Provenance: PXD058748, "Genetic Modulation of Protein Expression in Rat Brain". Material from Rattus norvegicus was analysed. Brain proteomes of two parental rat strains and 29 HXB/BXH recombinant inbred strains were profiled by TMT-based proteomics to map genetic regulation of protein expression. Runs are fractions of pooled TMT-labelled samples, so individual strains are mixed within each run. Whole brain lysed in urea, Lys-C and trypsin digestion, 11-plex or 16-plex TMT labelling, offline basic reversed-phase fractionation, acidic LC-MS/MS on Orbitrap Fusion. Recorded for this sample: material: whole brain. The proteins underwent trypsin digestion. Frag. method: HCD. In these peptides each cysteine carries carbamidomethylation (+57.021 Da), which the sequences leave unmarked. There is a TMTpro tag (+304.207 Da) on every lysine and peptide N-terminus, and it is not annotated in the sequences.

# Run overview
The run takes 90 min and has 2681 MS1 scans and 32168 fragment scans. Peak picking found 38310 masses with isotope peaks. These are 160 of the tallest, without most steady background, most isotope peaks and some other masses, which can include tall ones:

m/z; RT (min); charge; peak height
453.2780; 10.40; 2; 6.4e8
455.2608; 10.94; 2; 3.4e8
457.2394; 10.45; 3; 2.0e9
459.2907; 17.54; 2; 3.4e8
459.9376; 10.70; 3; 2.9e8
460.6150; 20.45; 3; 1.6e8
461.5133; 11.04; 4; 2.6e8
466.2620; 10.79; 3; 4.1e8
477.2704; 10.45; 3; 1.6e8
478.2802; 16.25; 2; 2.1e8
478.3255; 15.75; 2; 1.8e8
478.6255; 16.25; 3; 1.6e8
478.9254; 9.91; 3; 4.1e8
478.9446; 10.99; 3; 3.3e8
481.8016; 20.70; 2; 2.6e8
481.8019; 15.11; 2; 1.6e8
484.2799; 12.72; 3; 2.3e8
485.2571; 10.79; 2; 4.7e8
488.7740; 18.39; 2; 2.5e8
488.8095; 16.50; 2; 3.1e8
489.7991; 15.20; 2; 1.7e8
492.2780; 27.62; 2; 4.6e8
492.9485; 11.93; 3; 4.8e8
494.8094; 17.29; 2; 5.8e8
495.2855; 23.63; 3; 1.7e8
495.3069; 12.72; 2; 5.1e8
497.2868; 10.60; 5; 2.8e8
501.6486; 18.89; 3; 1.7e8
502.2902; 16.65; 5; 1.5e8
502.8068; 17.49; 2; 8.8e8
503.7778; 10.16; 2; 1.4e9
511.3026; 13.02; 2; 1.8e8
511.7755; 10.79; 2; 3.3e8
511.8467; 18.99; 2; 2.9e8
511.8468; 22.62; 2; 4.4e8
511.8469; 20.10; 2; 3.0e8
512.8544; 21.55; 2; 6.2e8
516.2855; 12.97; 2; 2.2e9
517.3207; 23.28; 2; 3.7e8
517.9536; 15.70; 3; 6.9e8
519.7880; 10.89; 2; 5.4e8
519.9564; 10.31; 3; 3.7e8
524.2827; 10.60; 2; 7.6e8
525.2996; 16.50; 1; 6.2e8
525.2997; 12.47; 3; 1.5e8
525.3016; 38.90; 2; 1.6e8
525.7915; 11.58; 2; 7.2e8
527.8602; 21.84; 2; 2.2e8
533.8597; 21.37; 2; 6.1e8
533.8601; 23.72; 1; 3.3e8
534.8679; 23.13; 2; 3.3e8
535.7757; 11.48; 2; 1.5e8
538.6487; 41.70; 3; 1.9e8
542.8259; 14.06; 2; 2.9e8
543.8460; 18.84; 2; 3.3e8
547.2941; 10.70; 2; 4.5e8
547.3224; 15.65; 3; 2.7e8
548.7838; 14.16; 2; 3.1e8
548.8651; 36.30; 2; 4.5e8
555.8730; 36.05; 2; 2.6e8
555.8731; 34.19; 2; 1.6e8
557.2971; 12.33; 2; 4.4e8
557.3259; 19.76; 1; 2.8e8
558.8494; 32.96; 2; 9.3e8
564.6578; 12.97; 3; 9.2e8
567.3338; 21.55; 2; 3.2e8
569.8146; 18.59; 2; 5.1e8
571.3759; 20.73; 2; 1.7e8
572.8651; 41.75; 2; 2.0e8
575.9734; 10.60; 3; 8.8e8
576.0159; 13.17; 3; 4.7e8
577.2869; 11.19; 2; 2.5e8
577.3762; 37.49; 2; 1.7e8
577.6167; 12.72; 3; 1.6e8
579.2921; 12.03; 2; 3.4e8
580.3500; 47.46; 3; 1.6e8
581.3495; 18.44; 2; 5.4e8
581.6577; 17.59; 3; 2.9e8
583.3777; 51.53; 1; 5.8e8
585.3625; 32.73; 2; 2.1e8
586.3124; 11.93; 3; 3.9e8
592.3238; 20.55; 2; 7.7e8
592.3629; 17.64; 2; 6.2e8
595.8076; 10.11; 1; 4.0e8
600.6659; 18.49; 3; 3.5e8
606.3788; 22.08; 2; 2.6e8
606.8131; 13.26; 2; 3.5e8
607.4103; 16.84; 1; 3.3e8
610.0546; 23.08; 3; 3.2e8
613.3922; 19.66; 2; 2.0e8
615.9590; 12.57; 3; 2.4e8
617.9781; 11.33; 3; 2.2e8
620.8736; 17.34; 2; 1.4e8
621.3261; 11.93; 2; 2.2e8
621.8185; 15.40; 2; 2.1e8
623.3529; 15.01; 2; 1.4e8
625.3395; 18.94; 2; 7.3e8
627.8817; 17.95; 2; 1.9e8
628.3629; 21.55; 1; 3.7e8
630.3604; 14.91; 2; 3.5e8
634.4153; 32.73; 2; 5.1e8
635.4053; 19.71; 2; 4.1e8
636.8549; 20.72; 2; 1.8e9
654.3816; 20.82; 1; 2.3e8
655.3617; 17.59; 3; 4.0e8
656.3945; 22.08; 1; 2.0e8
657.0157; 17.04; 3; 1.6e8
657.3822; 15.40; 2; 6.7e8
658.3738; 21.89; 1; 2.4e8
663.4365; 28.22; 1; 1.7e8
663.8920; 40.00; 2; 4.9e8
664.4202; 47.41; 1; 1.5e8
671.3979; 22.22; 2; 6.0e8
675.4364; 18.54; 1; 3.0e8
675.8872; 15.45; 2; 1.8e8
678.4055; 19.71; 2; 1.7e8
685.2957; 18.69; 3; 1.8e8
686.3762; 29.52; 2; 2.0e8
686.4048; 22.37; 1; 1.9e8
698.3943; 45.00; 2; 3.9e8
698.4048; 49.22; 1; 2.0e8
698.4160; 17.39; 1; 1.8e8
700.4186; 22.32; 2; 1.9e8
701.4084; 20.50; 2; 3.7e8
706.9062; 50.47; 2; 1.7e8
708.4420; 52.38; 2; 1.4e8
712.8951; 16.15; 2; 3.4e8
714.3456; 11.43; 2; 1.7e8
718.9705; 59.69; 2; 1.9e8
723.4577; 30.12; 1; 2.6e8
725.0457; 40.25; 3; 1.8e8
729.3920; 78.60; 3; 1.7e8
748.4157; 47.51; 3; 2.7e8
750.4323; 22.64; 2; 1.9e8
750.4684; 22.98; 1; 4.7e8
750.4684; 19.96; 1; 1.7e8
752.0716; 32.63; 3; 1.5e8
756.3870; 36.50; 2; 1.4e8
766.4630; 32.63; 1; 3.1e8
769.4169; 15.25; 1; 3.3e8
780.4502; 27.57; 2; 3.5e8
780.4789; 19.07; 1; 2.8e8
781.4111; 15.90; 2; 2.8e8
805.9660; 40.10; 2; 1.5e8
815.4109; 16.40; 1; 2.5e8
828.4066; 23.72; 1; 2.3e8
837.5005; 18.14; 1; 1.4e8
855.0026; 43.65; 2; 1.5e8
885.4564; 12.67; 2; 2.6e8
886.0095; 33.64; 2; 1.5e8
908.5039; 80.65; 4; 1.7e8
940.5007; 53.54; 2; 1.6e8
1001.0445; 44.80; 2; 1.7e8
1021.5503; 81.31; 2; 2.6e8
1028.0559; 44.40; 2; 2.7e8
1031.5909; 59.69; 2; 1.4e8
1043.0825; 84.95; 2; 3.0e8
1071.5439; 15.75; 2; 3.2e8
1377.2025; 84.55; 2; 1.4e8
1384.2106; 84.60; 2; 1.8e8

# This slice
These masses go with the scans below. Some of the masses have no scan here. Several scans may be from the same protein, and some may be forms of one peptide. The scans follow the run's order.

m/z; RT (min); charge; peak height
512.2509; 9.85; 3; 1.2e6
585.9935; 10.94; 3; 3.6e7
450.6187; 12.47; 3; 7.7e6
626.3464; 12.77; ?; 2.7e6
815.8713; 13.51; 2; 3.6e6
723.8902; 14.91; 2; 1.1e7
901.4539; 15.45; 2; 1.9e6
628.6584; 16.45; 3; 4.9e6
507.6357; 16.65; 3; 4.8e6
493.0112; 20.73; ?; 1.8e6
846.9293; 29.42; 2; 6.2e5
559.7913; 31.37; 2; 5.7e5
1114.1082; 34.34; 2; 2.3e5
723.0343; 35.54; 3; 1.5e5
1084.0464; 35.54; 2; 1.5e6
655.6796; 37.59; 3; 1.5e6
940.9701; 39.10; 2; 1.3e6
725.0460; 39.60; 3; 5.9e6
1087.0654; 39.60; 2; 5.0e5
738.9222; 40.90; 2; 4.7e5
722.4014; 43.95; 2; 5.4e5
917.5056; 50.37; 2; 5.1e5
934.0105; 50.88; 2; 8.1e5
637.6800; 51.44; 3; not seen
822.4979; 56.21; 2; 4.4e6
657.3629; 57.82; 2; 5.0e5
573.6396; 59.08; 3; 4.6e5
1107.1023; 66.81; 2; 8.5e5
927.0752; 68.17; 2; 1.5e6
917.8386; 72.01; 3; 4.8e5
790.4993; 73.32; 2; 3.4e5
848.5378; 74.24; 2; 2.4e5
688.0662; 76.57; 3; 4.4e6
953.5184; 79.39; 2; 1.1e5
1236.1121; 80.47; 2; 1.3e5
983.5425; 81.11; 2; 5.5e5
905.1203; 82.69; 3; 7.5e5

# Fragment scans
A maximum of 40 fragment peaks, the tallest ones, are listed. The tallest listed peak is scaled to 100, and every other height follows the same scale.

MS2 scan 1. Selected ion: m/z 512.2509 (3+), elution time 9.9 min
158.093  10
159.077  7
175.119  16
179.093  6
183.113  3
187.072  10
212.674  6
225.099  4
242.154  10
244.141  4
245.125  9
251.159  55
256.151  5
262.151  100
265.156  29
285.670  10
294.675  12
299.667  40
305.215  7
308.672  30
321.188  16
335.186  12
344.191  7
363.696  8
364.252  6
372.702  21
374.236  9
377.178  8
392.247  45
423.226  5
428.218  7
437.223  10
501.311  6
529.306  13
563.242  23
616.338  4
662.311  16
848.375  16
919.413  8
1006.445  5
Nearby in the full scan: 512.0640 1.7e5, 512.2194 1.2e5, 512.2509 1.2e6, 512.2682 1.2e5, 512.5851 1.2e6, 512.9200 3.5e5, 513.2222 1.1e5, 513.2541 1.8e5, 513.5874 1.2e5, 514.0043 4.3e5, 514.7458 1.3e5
Peptide call: SHSAGEVGEDSR
How sure: confident
Protein: HECT-type E3 ubiquitin transferase (Hecw2, D4ADD3)
Fragment ions:
158.093	y1-NH3
159.077	internal SA
175.119	y1
187.072	internal GE
225.099	internal HS
244.141	y2-H2O
245.125	y2-NH3
256.151	b2-H2O++
262.151	y2
265.156	b2++
299.667	b3-H2O++
305.215	cleaved tag
308.672	b3++
335.186	b4-H2O++
344.191	b4++
363.696	b5-H2O++
364.252	a1
372.702	b5++
377.178	y3
392.247	b1
428.218	b6-H2O++
437.223	b6++
501.311	a2
529.306	b2
563.242	y5
616.338	b3
662.311	y6
848.375	y8
919.413	y9
1006.445	y10

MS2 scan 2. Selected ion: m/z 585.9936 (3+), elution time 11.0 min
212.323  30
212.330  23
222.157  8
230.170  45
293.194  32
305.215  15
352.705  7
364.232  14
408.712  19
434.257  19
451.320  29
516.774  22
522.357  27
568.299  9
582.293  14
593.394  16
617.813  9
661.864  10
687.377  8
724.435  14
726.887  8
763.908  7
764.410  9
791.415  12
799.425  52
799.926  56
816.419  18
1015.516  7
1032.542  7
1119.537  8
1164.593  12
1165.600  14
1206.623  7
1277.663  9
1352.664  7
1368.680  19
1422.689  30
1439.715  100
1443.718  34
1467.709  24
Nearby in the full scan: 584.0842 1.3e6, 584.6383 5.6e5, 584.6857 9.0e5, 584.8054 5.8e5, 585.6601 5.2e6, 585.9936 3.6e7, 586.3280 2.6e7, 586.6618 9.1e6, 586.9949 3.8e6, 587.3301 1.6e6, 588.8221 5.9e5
Peptide call: ENREAQMAAK
How sure: confident
Protein: Stathmin (Stmn1, P13668)
Fragment ions:
305.215	cleaved tag
352.705	b3++
408.712	b4-NH3++
434.257	b1
451.320	y1
516.774	b6++
522.357	y2
582.293	b7++
593.394	y3
617.813	b8++
661.864	y9++
687.377	b3-NH3
724.435	y4
816.419	b4-NH3
1015.516	b6-NH3
1032.542	b6

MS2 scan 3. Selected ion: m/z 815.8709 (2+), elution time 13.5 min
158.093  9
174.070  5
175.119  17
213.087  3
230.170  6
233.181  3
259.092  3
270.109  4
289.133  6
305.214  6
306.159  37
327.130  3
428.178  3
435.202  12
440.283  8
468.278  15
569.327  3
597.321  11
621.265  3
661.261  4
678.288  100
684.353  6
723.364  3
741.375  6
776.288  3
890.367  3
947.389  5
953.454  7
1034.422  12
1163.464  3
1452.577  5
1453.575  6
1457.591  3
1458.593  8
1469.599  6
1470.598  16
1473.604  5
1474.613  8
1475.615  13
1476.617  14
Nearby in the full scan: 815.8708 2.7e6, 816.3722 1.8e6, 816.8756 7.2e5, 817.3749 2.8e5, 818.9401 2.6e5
Peptide call: YESGPDGGEEMR
How sure: confident
Protein: Isoform B of Kinesin light chain 1 (Klc1, P37285-3)
Fragment ions:
158.093	y1-NH3
175.119	y1
213.087	internal PD
259.092	internal EE
270.109	internal GPD
289.133	y2-NH3
305.214	cleaved tag
306.159	y2
327.130	internal GPDG
435.202	y3
440.283	a1
468.278	b1
569.327	a2
597.321	b2
621.265	y5
661.261	y6-NH3
678.288	y6
684.353	b3
723.364	b4-H2O
741.375	b4
776.288	y7-NH3
890.367	y8
947.389	y9
953.454	b6
1034.422	y10
1163.464	y11

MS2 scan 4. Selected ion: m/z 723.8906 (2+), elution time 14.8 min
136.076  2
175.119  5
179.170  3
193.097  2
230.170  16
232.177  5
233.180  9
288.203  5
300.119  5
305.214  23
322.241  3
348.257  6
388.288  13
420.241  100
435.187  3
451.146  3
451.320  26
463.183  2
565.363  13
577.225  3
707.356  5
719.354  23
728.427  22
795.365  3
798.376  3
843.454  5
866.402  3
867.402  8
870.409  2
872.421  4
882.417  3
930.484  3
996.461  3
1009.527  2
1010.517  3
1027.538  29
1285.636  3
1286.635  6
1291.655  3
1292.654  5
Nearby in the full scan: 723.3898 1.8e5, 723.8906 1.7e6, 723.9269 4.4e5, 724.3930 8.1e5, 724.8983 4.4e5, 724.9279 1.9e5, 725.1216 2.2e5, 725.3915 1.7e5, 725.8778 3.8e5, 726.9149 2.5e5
Peptide call: DPDSYNK
How sure: likely
Other candidates: DPSDYNK, unlikely
These differ by one swap of neighbours.
Protein: TEA domain transcription factor 1 (Tead1, A0A0G2K2N3), if the peptide is right
Fragment ions for the leading candidate:
136.076	Y immonium
300.119	internal PDS
305.214	cleaved tag
420.241	b1
451.320	y1
463.183	internal PDSY
565.363	y2
577.225	internal PDSYN
719.354	b4
728.427	y3
882.417	b5
930.484	y5
996.461	b6
1009.527	y6-H2O
1010.517	y6-NH3
1027.538	y6

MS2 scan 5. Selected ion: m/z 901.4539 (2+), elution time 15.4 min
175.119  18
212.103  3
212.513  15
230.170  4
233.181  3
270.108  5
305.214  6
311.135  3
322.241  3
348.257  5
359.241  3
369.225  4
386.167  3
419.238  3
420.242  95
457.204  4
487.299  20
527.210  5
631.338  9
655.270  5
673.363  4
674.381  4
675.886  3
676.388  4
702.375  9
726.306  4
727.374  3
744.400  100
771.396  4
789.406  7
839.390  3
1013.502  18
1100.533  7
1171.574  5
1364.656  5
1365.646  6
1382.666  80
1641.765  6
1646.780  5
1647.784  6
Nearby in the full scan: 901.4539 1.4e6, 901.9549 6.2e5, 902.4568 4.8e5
Peptide call: DPNASPGDAGEQAIR
How sure: confident
Protein: Vinculin (Vcl, P85972)
Fragment ions:
175.119	y1
212.103	internal PN
270.108	internal PGD
305.214	cleaved tag
359.241	y3
386.167	internal AGEQ
420.242	b1
487.299	y4
527.210	internal PGDAGE
631.338	b3
673.363	y6
674.381	a4
702.375	b4
727.374	y7-NH3
744.400	y7
771.396	b5-H2O
789.406	b5
1013.502	y10
1100.533	y11
1171.574	y12
1364.656	y14-H2O
1365.646	y14-NH3
1382.666	y14

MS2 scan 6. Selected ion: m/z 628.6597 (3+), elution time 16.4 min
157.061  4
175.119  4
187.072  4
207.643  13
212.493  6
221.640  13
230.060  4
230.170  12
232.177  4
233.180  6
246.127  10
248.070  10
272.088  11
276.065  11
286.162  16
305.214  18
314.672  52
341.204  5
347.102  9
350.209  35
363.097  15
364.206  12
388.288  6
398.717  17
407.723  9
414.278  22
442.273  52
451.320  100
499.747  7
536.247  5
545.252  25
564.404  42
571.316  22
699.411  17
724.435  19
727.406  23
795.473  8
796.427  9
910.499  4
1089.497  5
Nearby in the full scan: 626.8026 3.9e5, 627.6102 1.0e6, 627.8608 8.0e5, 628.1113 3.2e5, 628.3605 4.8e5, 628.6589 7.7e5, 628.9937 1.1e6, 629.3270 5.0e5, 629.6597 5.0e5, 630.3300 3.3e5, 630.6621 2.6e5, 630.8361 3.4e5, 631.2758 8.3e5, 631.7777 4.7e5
Peptide call: HEGVSCDACLK
How sure: confident
Protein: E3 ubiquitin-protein ligase KCMF1 (Kcmf1, A0A8I5ZJH0)
Fragment ions:
187.072	internal EG
221.640	b1++
230.060	internal SC-H2O
248.070	internal SC
276.065	internal CD
286.162	b2++
305.214	cleaved tag
314.672	b3++
347.102	internal CDA
363.097	internal SCD
364.206	b4++
398.717	b5-H2O++
407.723	b5++
414.278	a1
442.273	b1
451.320	y1
536.247	b7-H2O++
545.252	b7++
564.404	y2
571.316	b2
699.411	a4
724.435	y3
727.406	b4
795.473	y4
796.427	b5-H2O
910.499	y5
1089.497	b7

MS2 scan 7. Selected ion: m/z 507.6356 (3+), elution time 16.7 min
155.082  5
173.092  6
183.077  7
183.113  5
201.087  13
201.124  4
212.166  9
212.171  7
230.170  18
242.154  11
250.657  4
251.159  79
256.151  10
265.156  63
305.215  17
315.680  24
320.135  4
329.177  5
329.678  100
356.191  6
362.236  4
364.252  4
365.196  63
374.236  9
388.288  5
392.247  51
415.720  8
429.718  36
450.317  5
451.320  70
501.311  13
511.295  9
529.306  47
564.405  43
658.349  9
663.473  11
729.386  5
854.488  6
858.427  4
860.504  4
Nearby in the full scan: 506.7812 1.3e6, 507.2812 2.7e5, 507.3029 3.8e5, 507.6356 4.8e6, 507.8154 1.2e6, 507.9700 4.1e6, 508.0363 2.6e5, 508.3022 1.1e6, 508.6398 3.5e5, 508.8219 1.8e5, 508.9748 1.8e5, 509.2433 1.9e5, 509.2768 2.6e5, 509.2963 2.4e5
Peptide call: SHEAEVLK
How sure: confident
Protein: Stathmin (Stmn1, P13668)
Fragment ions:
173.092	internal EA-CO
183.077	internal EA-H2O
201.087	internal EA
256.151	b2-H2O++
265.156	b2++
305.215	cleaved tag
329.678	b3++
356.191	b4-H2O++
364.252	a1
365.196	b4++
392.247	b1
429.718	b5++
451.320	y1
501.311	a2
511.295	b2-H2O
529.306	b2
564.405	y2
658.349	b3
663.473	y3
729.386	b4
858.427	b5

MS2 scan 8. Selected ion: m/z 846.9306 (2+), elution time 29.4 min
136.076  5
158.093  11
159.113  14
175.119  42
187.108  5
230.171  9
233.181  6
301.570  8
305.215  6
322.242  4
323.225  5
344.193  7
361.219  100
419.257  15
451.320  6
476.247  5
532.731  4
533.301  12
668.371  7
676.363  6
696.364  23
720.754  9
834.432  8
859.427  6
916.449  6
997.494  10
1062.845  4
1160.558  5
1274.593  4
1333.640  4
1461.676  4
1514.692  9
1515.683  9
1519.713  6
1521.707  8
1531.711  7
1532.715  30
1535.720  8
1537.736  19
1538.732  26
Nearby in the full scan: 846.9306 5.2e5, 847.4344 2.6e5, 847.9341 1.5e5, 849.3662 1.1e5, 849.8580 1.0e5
Peptide call: NNYYGTSIDSVR
How sure: confident
Protein: MAGUK p55 subfamily member 7 (Mpp7, Q5U2Y3)
Fragment ions:
136.076	Y immonium
158.093	y1-NH3
159.113	internal SV-CO
175.119	y1
187.108	internal SV
305.215	cleaved tag
344.193	y3-NH3
361.219	y3
419.257	b1
476.247	y4
533.301	b2
668.371	a3
676.363	y6
696.364	b3
834.432	y8
859.427	b4
916.449	b5
997.494	y9
1160.558	y10
1274.593	y11

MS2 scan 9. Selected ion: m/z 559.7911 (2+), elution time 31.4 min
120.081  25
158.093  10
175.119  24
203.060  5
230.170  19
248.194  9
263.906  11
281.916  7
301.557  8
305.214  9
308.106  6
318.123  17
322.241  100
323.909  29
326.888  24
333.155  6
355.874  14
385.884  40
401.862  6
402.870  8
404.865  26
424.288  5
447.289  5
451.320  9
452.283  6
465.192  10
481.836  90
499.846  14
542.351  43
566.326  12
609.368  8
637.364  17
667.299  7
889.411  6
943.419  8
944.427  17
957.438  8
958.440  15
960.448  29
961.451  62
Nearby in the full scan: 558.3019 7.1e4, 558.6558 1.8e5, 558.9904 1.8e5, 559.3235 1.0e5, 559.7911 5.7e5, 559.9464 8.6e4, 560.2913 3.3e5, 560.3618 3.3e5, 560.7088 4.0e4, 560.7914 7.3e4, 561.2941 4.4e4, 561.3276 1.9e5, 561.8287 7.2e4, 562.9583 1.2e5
Peptide call: FGGAFCR
How sure: probable
Protein: Purine rich element binding protein B (ENSRNOG00000062895, A0A8I5ZNK4)
Fragment ions:
120.081	F immonium
158.093	y1-NH3
175.119	y1
305.214	cleaved tag
318.123	y2-NH3
424.288	a1
452.283	b1
465.192	y3-NH3
566.326	b3
609.368	a4
637.364	b4
667.299	y6

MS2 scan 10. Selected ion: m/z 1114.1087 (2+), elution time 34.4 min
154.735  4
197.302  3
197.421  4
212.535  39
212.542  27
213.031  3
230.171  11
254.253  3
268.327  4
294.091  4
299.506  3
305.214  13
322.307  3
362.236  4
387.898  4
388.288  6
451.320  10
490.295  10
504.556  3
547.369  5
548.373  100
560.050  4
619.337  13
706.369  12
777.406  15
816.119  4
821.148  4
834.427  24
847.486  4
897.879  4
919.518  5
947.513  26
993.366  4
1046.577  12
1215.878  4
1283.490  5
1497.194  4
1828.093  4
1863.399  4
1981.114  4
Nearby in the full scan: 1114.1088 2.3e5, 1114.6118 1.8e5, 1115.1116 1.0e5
Peptide call: GQESAGIVTSDGSSVPK
How sure: confident
Protein: Amidophosphoribosyltransferase (Ppat, P35433)
Fragment ions:
305.214	cleaved tag
362.236	b1
451.320	y1
490.295	b2
548.373	y2
619.337	b3
706.369	b4
777.406	b5
834.427	b6
919.518	a7
947.513	b7
1046.577	b8

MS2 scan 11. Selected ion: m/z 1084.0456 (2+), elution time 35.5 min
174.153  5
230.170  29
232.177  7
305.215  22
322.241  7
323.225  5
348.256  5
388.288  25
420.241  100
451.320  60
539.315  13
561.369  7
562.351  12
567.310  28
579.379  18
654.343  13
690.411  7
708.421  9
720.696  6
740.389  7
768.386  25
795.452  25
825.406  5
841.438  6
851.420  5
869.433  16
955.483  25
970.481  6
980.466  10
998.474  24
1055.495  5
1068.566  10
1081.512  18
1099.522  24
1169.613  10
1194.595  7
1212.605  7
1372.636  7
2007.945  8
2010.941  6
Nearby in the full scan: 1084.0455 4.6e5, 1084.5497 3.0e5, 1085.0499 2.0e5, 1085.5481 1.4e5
Peptide call: DFSNTETLCSEQK
How sure: confident
Protein: Ubiquitin carboxyl-terminal hydrolase 46 (Usp46, F1M625)
Fragment ions:
305.215	cleaved tag
420.241	b1
451.320	y1
539.315	a2
561.369	y2-H2O
562.351	y2-NH3
567.310	b2
579.379	y2
654.343	b3
690.411	y3-H2O
708.421	y3
740.389	a4
768.386	b4
795.452	y4
841.438	a5
851.420	b5-H2O
869.433	b5
955.483	y5
970.481	a6
980.466	b6-H2O
998.474	b6
1068.566	y6
1081.512	b7-H2O
1099.522	b7
1169.613	y7
1194.595	b8-H2O
1212.605	b8
1372.636	b9

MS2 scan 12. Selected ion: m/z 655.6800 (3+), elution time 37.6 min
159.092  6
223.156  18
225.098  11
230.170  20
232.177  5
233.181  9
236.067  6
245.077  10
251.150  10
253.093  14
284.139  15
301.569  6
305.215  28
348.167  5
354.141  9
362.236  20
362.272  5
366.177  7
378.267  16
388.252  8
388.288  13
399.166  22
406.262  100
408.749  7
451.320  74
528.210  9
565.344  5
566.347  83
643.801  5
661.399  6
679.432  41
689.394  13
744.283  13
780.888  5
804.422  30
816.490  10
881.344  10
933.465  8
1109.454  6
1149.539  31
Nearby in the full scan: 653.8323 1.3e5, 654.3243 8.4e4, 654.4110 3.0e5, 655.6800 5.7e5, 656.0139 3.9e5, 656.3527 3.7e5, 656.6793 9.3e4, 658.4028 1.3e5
Peptide call: TPWDETDHIDK
How sure: confident
Protein: Rho GTPase-activating protein 5 (Arhgap5, A6HBI5)
Fragment ions:
159.092	W immonium
223.156	internal HI-CO
225.098	internal DH-CO
245.077	internal DE
251.150	internal HI
253.093	internal DH
284.139	internal PW
305.215	cleaved tag
354.141	internal TDH
366.177	internal DHI
378.267	a1
399.166	internal PWD
406.262	b1
408.749	y4++
451.320	y1
528.210	internal PWDE
566.347	y2
643.801	b8++
661.399	a3
679.432	y3
689.394	b3
744.283	internal PWDETD
804.422	b4
816.490	y4
933.465	b5
1149.539	b7

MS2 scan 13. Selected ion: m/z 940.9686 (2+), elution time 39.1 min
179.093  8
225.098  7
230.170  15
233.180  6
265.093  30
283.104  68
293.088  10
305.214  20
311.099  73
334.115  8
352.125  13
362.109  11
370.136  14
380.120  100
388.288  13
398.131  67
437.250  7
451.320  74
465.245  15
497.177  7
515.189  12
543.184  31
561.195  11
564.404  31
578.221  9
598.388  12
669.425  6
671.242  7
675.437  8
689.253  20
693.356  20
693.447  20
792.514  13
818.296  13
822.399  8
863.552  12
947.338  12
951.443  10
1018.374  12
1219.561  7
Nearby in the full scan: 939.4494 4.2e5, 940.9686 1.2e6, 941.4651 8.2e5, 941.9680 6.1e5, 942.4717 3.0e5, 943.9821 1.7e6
Peptide call: CLDEEM[Oxidation]NAFK
How sure: probable
Protein: Septin (Septin6, A0A8I6AA08)
Fragment ions:
305.214	cleaved tag
437.250	a1
451.320	y1
465.245	b1
598.388	y2
669.425	y3
693.356	b3
822.399	b4
951.443	b5
1219.561	b8-CH4SO

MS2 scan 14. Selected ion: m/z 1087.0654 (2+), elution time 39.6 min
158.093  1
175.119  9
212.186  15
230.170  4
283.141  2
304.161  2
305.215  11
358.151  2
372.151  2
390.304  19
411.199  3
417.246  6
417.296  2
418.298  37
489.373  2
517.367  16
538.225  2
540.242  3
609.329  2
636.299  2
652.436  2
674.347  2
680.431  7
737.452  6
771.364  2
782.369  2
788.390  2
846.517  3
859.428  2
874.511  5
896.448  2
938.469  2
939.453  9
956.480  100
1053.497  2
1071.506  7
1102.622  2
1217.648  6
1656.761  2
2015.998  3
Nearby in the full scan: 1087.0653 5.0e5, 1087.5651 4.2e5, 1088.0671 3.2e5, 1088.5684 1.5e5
Peptide call: IVYGHLDDPANQEIER
How sure: confident
Protein: Aconitate hydratase, mitochondrial (Aco2, Q9ER34)
Fragment ions:
158.093	y1-NH3
175.119	y1
283.141	internal PAN
304.161	y2
305.215	cleaved tag
358.151	internal YGH
372.151	internal NQE
390.304	a1
411.199	internal PANQ
417.246	y3
418.298	b1
489.373	a2
517.367	b2
540.242	internal PANQE
609.329	b8++
652.436	a3
674.347	y5
680.431	b3
737.452	b4
771.364	y6-NH3
788.390	y6
846.517	a5
859.428	y7
874.511	b5
938.469	y8-H2O
939.453	y8-NH3
956.480	y8
1053.497	y9-H2O
1071.506	y9
1102.622	b7
1217.648	b8
1656.761	y14

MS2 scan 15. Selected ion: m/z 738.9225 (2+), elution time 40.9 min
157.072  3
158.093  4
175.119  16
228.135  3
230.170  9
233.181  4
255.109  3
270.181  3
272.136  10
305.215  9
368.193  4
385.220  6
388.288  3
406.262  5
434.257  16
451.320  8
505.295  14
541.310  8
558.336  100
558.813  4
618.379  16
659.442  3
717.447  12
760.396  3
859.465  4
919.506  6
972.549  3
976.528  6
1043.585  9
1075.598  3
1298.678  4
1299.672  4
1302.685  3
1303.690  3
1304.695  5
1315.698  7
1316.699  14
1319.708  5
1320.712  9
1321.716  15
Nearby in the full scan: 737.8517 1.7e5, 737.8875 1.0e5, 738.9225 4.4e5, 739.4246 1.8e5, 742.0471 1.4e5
Peptide call: EALVSDGVLNR
How sure: confident
Protein: Intraflagellar transport 52 (Ift52, D4A5T7)
Fragment ions:
158.093	y1-NH3
175.119	y1
228.135	internal LN
270.181	internal GVL
272.136	y2-NH3
305.215	cleaved tag
385.220	y3-NH3
406.262	a1
434.257	b1
505.295	b2
541.310	y5-NH3
558.336	y5
618.379	b3
717.447	b4
760.396	y7
859.465	y8
919.506	b6
972.549	y9
976.528	b7
1043.585	y10
1075.598	b8

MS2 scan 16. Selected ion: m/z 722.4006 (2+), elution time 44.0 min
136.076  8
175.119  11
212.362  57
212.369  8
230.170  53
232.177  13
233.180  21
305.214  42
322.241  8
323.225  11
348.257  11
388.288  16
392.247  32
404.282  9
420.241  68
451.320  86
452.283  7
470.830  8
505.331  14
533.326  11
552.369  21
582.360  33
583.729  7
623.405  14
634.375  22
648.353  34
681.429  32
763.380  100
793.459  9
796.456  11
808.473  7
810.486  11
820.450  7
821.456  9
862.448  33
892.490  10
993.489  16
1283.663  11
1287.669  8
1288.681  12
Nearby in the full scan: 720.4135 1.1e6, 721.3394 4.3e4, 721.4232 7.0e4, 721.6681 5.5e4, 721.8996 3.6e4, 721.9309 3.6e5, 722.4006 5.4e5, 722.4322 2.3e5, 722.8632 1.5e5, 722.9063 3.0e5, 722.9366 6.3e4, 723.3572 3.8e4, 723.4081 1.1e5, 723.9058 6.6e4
Peptide call: DLDDVMK
How sure: probable
Protein: Leucine-rich repeat-containing protein 4B (Lrrc4b, P0CC10)
Fragment ions:
305.214	cleaved tag
392.247	a1
420.241	b1
451.320	y1
505.331	a2
533.326	b2
582.360	y2
648.353	b3
681.429	y3
763.380	b4
796.456	y4
862.448	b5
993.489	b6

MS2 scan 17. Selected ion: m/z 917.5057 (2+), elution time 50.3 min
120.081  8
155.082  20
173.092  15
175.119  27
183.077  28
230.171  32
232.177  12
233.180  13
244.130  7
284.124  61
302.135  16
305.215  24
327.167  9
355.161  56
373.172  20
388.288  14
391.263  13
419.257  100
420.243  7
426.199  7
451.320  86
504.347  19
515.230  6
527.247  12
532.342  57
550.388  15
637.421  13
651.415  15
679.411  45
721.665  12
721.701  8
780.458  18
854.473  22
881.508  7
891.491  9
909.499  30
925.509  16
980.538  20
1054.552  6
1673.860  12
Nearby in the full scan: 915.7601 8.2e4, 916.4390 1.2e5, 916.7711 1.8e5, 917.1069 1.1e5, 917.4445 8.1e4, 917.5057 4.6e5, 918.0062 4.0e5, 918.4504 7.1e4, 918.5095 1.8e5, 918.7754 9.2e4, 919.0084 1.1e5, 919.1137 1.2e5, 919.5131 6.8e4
Peptide call: NLFTEAGCSVK
How sure: confident
Protein: Polypyrimidine tract-binding protein 3 (Ptbp3, Q9Z118)
Fragment ions:
120.081	F immonium
284.124	internal TEA-H2O
302.135	internal TEA
305.215	cleaved tag
391.263	a1
419.257	b1
451.320	y1
504.347	a2
532.342	b2
550.388	y2
637.421	y3
651.415	a3
679.411	b3
780.458	b4
854.473	y5
881.508	a5
891.491	b5-H2O
909.499	b5
925.509	y6
980.538	b6
1054.552	y7

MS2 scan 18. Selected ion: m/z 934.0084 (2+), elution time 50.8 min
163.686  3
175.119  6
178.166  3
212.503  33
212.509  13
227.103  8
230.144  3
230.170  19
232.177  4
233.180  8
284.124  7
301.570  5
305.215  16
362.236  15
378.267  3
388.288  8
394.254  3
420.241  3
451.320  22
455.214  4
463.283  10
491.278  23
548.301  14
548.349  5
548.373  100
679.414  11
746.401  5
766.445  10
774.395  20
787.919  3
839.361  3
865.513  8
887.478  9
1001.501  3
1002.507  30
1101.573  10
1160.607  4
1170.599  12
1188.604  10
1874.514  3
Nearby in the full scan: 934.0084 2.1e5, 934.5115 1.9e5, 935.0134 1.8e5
Peptide call: GEGPELDVSMPK
How sure: confident
Protein: AHNAK nucleoprotein (Ahnak, A0ABK0LFP9)
Fragment ions:
227.103	internal PE
284.124	internal EGP
305.215	cleaved tag
362.236	b1
451.320	y1
455.214	internal PELD
463.283	a2
491.278	b2
548.301	b3
548.373	y2
679.414	y3
746.401	a5
766.445	y4
774.395	b5
865.513	y5
887.478	b6
1002.507	b7
1101.573	b8
1160.607	a9
1170.599	b9-H2O
1188.604	b9

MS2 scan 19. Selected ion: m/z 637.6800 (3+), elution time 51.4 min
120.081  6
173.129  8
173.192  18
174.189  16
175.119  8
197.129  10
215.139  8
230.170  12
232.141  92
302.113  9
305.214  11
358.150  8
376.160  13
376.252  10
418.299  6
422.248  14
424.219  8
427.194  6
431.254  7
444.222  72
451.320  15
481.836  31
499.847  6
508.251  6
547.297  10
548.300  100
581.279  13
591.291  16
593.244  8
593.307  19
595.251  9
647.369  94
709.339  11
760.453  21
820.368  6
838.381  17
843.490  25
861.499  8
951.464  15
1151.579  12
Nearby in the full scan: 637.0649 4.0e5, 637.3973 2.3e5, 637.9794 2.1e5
Peptide call: AGDVITVLEQHPDGR
How sure: confident
Protein: Caskin-2 (Caskin2, A6HKQ8)
Fragment ions:
175.119	y1
197.129	internal IT-H2O
215.139	internal IT
232.141	y2
305.214	cleaved tag
376.252	b1
427.194	y4-NH3
444.222	y4
508.251	internal LEQH
548.300	b3
581.279	y5
647.369	b4
709.339	y6
760.453	b5
820.368	y7-H2O
838.381	y7
843.490	b6-H2O
861.499	b6
951.464	y8
1151.579	y10

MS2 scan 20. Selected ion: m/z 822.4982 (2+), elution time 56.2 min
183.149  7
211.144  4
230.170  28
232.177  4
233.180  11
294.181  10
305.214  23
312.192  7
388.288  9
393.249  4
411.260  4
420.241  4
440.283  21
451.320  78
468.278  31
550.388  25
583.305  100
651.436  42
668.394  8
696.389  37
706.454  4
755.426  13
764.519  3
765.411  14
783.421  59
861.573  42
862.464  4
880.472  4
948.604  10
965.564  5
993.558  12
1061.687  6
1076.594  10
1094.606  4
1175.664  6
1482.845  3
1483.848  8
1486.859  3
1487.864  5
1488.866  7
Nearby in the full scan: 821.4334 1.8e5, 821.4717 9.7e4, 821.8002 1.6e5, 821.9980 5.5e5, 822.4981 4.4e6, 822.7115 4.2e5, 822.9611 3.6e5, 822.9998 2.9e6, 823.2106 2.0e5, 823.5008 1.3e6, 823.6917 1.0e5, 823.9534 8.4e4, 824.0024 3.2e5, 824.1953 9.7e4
Peptide call: YDLSPITVK
How sure: confident
Protein: Endoplasmic reticulum-Golgi intermediate compartment protein (Ergic1, A0ABK0LBR7)
Fragment ions:
183.149	internal PI-CO
211.144	internal PI
294.181	internal PIT-H2O
305.214	cleaved tag
312.192	internal PIT
411.260	internal LSPI
440.283	a1
451.320	y1
468.278	b1
550.388	y2
583.305	b2
651.436	y3
668.394	a3
696.389	b3
755.426	a4
764.519	y4
765.411	b4-H2O
783.421	b4
861.573	y5
862.464	b5-H2O
880.472	b5
948.604	y6
965.564	a6
993.558	b6
1061.687	y7
1076.594	b7-H2O
1094.606	b7
1175.664	b8-H2O

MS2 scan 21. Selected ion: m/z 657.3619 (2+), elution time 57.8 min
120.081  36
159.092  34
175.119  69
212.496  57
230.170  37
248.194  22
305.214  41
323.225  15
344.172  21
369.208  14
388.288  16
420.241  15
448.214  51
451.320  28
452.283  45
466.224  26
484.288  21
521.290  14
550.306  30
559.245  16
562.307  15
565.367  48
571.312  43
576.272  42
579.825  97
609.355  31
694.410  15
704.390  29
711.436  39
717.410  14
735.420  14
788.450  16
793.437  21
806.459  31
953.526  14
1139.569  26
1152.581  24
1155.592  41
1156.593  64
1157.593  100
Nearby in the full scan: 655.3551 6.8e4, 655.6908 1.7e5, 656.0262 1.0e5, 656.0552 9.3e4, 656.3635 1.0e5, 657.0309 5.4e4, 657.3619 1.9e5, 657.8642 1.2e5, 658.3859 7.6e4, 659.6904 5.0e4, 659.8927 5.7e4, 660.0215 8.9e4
Peptide call: SELTAFWR
How sure: confident
Protein: Guanine nucleotide exchange factor C9orf72 homolog (C9orf72, Q66HC3)
Fragment ions:
120.081	F immonium
159.092	W immonium
175.119	y1
305.214	cleaved tag
344.172	y2-NH3
521.290	b2
717.410	b4-H2O
735.420	b4
788.450	b5-H2O
793.437	y6
806.459	b5
953.526	b6

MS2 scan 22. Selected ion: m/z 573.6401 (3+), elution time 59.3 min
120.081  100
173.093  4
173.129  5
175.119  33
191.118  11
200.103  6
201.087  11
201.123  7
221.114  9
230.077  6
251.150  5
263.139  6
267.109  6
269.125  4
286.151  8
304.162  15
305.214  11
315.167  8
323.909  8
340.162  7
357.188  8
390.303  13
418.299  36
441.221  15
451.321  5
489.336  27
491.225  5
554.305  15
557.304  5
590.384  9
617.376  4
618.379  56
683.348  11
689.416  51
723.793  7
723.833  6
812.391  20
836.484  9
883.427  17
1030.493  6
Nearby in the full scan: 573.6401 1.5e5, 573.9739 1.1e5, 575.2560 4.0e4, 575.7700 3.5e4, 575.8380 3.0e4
Peptide call: LAEAFAEELHER
How sure: confident
Protein: Methionine synthase (Mtr, Q9Z2Q4)
Fragment ions:
120.081	F immonium
173.093	internal AE-CO
175.119	y1
201.087	internal AE
221.114	y3++
251.150	internal LH
267.109	internal HE
286.151	y2-H2O
304.162	y2
305.214	cleaved tag
390.303	a1
418.299	b1
441.221	y3
489.336	b2
554.305	y4
590.384	a3
618.379	b3
683.348	y5
689.416	b4
812.391	y6
836.484	b5
883.427	y7
1030.493	y8

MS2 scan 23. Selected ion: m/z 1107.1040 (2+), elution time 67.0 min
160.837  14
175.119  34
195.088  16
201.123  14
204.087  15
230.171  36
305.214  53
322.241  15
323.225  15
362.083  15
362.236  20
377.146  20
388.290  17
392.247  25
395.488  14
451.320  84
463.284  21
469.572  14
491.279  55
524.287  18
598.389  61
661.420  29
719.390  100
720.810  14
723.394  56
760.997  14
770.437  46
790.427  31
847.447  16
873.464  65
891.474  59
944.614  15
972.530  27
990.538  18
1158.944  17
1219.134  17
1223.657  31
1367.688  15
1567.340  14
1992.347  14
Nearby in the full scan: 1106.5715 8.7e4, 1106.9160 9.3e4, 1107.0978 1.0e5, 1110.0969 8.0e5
Peptide call: GELDATVPNLEGDFK
How sure: confident
Protein: AHNAK nucleoprotein (Ahnak, A0ABK0LFP9)
Fragment ions:
201.123	internal TV
305.214	cleaved tag
362.236	b1
451.320	y1
463.284	a2
491.279	b2
598.389	y2
719.390	b4
770.437	y4
790.427	b5
873.464	b6-H2O
891.474	b6
972.530	b7-H2O
990.538	b7
1223.657	y8

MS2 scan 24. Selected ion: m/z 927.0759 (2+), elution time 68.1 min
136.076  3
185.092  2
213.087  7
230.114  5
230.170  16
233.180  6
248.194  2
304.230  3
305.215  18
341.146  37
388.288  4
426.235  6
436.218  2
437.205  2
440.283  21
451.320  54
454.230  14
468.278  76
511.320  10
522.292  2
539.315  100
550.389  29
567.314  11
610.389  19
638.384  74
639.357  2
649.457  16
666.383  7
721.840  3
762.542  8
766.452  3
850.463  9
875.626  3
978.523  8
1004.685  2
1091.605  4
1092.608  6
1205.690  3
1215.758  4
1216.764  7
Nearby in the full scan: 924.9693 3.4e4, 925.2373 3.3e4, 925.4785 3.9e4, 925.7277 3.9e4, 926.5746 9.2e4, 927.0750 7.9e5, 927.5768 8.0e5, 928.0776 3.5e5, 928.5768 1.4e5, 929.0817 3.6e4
Peptide call: YAVPDQILVVK
How sure: confident
Protein: Acetyl-coenzyme A synthetase (Acss1, D3ZZN3)
Fragment ions:
136.076	Y immonium
185.092	internal PD-CO
213.087	internal PD
305.215	cleaved tag
341.146	internal PDQ
440.283	a1
451.320	y1
454.230	internal PDQI
468.278	b1
511.320	a2
539.315	b2
550.389	y2
567.314	internal PDQIL
610.389	a3
638.384	b3
649.457	y3
666.383	internal PDQILV
762.542	y4
850.463	b5
875.626	y5
978.523	b6
1091.605	b7
1215.758	y8

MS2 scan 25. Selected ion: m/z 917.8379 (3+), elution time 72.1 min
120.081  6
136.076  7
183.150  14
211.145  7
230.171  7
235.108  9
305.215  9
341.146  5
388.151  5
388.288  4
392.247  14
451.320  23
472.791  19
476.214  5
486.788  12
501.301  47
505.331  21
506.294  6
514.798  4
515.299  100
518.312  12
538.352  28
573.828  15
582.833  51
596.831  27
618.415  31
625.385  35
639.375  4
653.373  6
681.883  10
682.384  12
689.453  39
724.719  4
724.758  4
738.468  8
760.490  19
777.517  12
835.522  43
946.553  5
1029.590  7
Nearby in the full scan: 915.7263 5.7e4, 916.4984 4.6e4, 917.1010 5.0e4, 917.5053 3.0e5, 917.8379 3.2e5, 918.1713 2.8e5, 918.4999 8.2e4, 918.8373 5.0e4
Peptide call: SLLAAM[Oxidation]EGYIGVDFEPLSSK
How sure: probable
Protein: Gamma-aminobutyric acid type B receptor subunit 2 (Gabbr2, O88871)
Fragment ions:
120.081	F immonium
136.076	Y immonium
183.150	internal PL-CO
211.145	internal PL
305.215	cleaved tag
392.247	b1
451.320	y1
505.331	b2
538.352	y2
618.415	b3
625.385	y3
689.453	b4
738.468	y4
760.490	b5
835.522	y5
946.553	y6-H2O
1029.590	b8-CH4SO

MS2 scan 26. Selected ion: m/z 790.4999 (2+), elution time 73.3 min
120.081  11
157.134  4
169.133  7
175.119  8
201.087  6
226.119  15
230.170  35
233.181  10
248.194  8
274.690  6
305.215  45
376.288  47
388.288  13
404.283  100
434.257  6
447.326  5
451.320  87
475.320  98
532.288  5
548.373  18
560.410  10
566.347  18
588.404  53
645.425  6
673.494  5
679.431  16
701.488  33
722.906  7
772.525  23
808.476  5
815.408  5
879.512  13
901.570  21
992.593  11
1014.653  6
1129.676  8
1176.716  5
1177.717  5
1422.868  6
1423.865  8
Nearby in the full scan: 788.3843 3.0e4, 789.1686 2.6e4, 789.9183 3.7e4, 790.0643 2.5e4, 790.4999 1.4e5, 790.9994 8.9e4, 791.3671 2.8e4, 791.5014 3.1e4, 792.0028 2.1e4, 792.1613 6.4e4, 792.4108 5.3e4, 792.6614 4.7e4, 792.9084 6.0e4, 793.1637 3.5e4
Peptide call: VAILAELDK
How sure: confident
Protein: SOSS complex subunit C (Inip, A0A8I5ZKB5)
Fragment ions:
201.087	internal AE
305.215	cleaved tag
376.288	a1
404.283	b1
447.326	a2
451.320	y1
475.320	b2
560.410	a3
566.347	y2
588.404	b3
673.494	a4
679.431	y3
701.488	b4
772.525	b5
808.476	y4
879.512	y5
901.570	b6
992.593	y6
1014.653	b7
1129.676	b8
1176.716	y8
1177.717	y8 isotope

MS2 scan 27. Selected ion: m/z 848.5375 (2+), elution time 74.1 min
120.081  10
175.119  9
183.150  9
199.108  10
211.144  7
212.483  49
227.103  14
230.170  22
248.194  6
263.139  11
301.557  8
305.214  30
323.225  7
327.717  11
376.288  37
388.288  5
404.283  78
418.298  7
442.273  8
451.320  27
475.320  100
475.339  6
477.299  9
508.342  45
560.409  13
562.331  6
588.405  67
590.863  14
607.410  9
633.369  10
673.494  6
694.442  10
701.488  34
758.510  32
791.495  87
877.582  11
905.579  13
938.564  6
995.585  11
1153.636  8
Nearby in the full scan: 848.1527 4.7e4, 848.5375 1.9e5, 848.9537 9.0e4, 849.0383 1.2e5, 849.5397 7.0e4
Peptide call: VALIGFPSVGK
How sure: confident
Protein: Developmentally-regulated GTP-binding protein 2 (Drg2, A6HF46)
Fragment ions:
120.081	F immonium
305.214	cleaved tag
376.288	a1
404.283	b1
451.320	y1
475.320	b2
508.342	y2
560.409	a3
588.405	b3
607.410	y3
673.494	a4
694.442	y4
701.488	b4
758.510	b5
791.495	y5
877.582	a6
905.579	b6
938.564	y6
995.585	y7

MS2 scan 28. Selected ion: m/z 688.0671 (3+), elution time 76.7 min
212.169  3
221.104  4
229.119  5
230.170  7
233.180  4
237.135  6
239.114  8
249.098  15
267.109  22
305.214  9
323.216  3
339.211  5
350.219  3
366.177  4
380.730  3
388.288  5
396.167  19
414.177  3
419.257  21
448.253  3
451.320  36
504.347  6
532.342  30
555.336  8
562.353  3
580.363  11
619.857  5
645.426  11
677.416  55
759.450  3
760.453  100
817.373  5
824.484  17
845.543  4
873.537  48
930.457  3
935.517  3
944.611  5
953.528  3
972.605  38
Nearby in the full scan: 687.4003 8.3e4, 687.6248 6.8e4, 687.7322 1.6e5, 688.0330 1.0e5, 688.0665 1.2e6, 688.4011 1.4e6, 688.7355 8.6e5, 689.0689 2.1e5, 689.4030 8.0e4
Peptide call: NILDLVHEFPEK
How sure: confident
Protein: Oxidoreductase NAD-binding domain-containing protein 1 (Oxnad1, A6KFX2)
Fragment ions:
229.119	internal LD
237.135	internal VH
239.114	internal HE-CO
249.098	internal HE-H2O
267.109	internal HE
305.214	cleaved tag
339.211	y3++
350.219	internal LVH
366.177	internal VHE
396.167	internal HEF-H2O
414.177	internal HEF
419.257	b1
451.320	y1
504.347	a2
532.342	b2
555.336	b7++
562.353	y2-H2O
580.363	y2
619.857	b8++
645.426	b3
677.416	y3
760.453	b4
824.484	y4
845.543	a5
873.537	b5
935.517	y5-H2O
944.611	a6
953.528	y5
972.605	b6

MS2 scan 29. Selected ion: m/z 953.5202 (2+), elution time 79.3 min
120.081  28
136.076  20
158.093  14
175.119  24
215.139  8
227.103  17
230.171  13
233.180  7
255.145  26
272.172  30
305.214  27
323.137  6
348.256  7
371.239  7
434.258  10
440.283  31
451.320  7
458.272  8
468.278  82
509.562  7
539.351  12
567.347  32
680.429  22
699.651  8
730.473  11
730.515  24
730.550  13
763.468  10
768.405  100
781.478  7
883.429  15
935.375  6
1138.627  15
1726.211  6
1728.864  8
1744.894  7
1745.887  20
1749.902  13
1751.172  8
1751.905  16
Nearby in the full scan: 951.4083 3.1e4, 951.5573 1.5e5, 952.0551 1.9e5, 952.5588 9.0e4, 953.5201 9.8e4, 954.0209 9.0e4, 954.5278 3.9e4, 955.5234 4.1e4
Peptide call: YVITIEDFYSVPR
How sure: confident
Protein: ubiquitinyl hydrolase 1 (Usp24, A0A8I6A2B7)
Fragment ions:
120.081	F immonium
136.076	Y immonium
158.093	y1-NH3
175.119	y1
215.139	internal IT
255.145	y2-NH3
272.172	y2
305.214	cleaved tag
371.239	y3
440.283	a1
458.272	y4
468.278	b1
539.351	a2
567.347	b2
680.429	b3
763.468	b4-H2O
768.405	y6
781.478	b4
883.429	y7
1138.627	b7

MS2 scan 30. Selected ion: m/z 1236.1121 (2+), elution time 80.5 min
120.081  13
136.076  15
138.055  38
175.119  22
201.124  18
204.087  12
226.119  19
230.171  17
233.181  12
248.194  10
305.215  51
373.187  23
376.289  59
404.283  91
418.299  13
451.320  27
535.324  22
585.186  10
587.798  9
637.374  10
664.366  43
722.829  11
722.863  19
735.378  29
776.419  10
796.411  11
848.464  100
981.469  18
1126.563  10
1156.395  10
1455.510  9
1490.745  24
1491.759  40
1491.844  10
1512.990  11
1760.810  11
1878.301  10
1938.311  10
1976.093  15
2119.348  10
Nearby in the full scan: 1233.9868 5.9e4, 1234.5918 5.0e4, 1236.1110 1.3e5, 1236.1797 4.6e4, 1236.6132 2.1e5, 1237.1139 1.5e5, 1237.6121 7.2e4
Peptide call: VMEMADGIEVEDLPQFTSR
How sure: probable
Protein: CDKN2AIP N-terminal-like protein (Cdkn2aipnl, Q5RK03)
Fragment ions:
120.081	F immonium
175.119	y1
226.119	internal PQ
305.215	cleaved tag
373.187	internal PQF
376.289	a1
404.283	b1
535.324	b2
664.366	b3
735.378	y6
848.464	y7
981.469	b6
1490.745	y13
1491.759	y13 isotope

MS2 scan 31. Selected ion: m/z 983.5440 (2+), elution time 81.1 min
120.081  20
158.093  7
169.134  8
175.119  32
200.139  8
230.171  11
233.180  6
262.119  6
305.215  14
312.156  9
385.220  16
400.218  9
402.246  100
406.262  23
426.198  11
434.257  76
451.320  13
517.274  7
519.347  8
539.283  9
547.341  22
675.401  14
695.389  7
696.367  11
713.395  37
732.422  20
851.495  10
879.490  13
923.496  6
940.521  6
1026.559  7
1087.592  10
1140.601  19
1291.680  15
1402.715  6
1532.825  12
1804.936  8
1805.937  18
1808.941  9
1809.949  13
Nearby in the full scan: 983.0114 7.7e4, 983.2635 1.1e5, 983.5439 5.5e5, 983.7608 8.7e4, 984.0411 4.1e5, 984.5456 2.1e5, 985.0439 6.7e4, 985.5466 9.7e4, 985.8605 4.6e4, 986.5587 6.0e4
Peptide call: EIQGFFNIPVDNLR
How sure: confident
Protein: Phosphoribosyl pyrophosphate synthase-associated protein 2 (Prpsap2, O08618)
Fragment ions:
120.081	F immonium
158.093	y1-NH3
175.119	y1
262.119	internal FN
305.215	cleaved tag
312.156	internal PVD
385.220	y3-NH3
402.246	y3
406.262	a1
426.198	internal PVDN
434.257	b1
517.274	y4
519.347	a2
539.283	internal PVDNL
547.341	b2
675.401	b3
695.389	y6-H2O
696.367	y6-NH3
713.395	y6
732.422	b4
851.495	a5
879.490	b5
923.496	y8-NH3
940.521	y8
1026.559	b6
1087.592	y9
1140.601	b7
1291.680	y11
1402.715	y12-NH3
1532.825	y13

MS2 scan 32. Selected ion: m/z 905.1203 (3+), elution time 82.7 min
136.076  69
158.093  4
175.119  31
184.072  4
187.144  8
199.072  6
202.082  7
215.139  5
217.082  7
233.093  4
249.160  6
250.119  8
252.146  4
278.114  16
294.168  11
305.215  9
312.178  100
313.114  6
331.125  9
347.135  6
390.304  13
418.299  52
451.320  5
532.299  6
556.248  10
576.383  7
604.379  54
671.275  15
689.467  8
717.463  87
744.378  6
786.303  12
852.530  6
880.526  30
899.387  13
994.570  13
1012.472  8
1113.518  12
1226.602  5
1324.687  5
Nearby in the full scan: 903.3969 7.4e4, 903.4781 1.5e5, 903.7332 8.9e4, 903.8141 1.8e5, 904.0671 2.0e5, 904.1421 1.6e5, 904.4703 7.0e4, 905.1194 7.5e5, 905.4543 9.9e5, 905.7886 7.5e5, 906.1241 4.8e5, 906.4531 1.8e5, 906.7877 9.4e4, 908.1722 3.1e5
Peptide call: LWLYNSENYLTLLDDEDHR
How sure: confident
Protein: ubiquitinyl hydrolase 1 (Usp32, A0ABK0LXJ2)
Fragment ions:
136.076	Y immonium
158.093	y1-NH3
175.119	y1
184.072	internal NS-H2O
187.144	internal LT-CO
199.072	internal SE-H2O
202.082	internal NS
215.139	internal LT
217.082	internal SE
250.119	internal YN-CO
278.114	internal YN
294.168	y2-H2O
305.215	cleaved tag
312.178	y2
313.114	internal NSE-H2O
331.125	internal NSE
390.304	a1
418.299	b1
556.248	y4
576.383	a2
604.379	b2
671.275	y5
689.467	a3
717.463	b3
786.303	y6
852.530	a4
880.526	b4
899.387	y7
994.570	b5
1012.472	y8
1113.518	y9
1226.602	y10
1324.687	b8

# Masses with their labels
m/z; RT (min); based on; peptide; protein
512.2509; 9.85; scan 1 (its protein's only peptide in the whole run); SHSAGEVGEDSR; Hecw2 (rests on one peptide)
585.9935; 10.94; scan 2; ENREAQMAAK; Stmn1
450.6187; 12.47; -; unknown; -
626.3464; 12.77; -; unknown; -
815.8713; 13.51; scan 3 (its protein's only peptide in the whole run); YESGPDGGEEMR; Klc1 (rests on one peptide)
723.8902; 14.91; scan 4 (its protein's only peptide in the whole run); DPDSYNK (uncertain); Tead1, if the peptide is right (rests on one peptide)
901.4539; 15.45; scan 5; DPNASPGDAGEQAIR; Vcl
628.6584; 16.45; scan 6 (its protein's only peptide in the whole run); HEGVSCDACLK; Kcmf1 (rests on one peptide)
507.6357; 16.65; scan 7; SHEAEVLK; Stmn1
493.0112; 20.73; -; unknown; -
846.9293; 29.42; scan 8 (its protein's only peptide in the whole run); NNYYGTSIDSVR; Mpp7 (rests on one peptide)
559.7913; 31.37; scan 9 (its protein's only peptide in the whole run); FGGAFCR; Purine rich element binding protein B (A0A8I5ZNK4) (rests on one peptide)
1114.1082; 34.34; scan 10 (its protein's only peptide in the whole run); GQESAGIVTSDGSSVPK; Ppat (rests on one peptide)
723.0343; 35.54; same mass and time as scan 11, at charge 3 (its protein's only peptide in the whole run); DFSNTETLCSEQK; Usp46 (rests on one peptide)
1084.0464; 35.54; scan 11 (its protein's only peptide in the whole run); DFSNTETLCSEQK; Usp46 (rests on one peptide)
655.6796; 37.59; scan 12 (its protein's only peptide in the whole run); TPWDETDHIDK; Arhgap5 (rests on one peptide)
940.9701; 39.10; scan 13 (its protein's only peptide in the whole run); CLDEEM[Oxidation]NAFK; Septin6 (rests on one peptide)
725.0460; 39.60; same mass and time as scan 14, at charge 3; IVYGHLDDPANQEIER; Aco2
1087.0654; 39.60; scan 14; IVYGHLDDPANQEIER; Aco2
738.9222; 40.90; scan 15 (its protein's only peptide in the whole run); EALVSDGVLNR; Ift52 (rests on one peptide)
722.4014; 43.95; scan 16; DLDDVMK; Lrrc4b
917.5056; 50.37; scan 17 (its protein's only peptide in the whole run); NLFTEAGCSVK; Ptbp3 (rests on one peptide)
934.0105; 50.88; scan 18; GEGPELDVSMPK; Ahnak
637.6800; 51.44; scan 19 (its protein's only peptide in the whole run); AGDVITVLEQHPDGR; Caskin2 (rests on one peptide)
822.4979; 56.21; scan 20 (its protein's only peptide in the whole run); YDLSPITVK; Ergic1 (rests on one peptide)
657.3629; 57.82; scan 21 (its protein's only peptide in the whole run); SELTAFWR; C9orf72 (rests on one peptide)
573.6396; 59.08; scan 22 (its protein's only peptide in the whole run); LAEAFAEELHER; Mtr (rests on one peptide)
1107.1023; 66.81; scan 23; GELDATVPNLEGDFK; Ahnak
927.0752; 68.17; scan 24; YAVPDQILVVK; Acss1
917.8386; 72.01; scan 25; SLLAAM[Oxidation]EGYIGVDFEPLSSK; Gabbr2
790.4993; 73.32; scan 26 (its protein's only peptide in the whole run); VAILAELDK; Inip (rests on one peptide)
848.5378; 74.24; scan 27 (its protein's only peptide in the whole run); VALIGFPSVGK; Drg2 (rests on one peptide)
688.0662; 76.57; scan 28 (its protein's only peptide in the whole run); NILDLVHEFPEK; Oxnad1 (rests on one peptide)
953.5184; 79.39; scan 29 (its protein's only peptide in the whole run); YVITIEDFYSVPR; Usp24 (rests on one peptide)
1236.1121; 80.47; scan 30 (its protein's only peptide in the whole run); VMEMADGIEVEDLPQFTSR; Cdkn2aipnl (rests on one peptide)
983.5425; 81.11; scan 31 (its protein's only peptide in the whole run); EIQGFFNIPVDNLR; Prpsap2 (rests on one peptide)
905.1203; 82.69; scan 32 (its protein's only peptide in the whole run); LWLYNSENYLTLLDDEDHR; Usp32 (rests on one peptide)

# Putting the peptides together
- Scans 2 and 7: 2 peptides of Stathmin (Stmn1, P13668). These scans cover residues 63-70 and 110-119 of its 149 residues.
- Scans 18 and 23: 2 peptides of AHNAK nucleoprotein (Ahnak, A0ABK0LFP9). These scans cover residues 1043-1054 and 2866-2880 of its 5678 residues.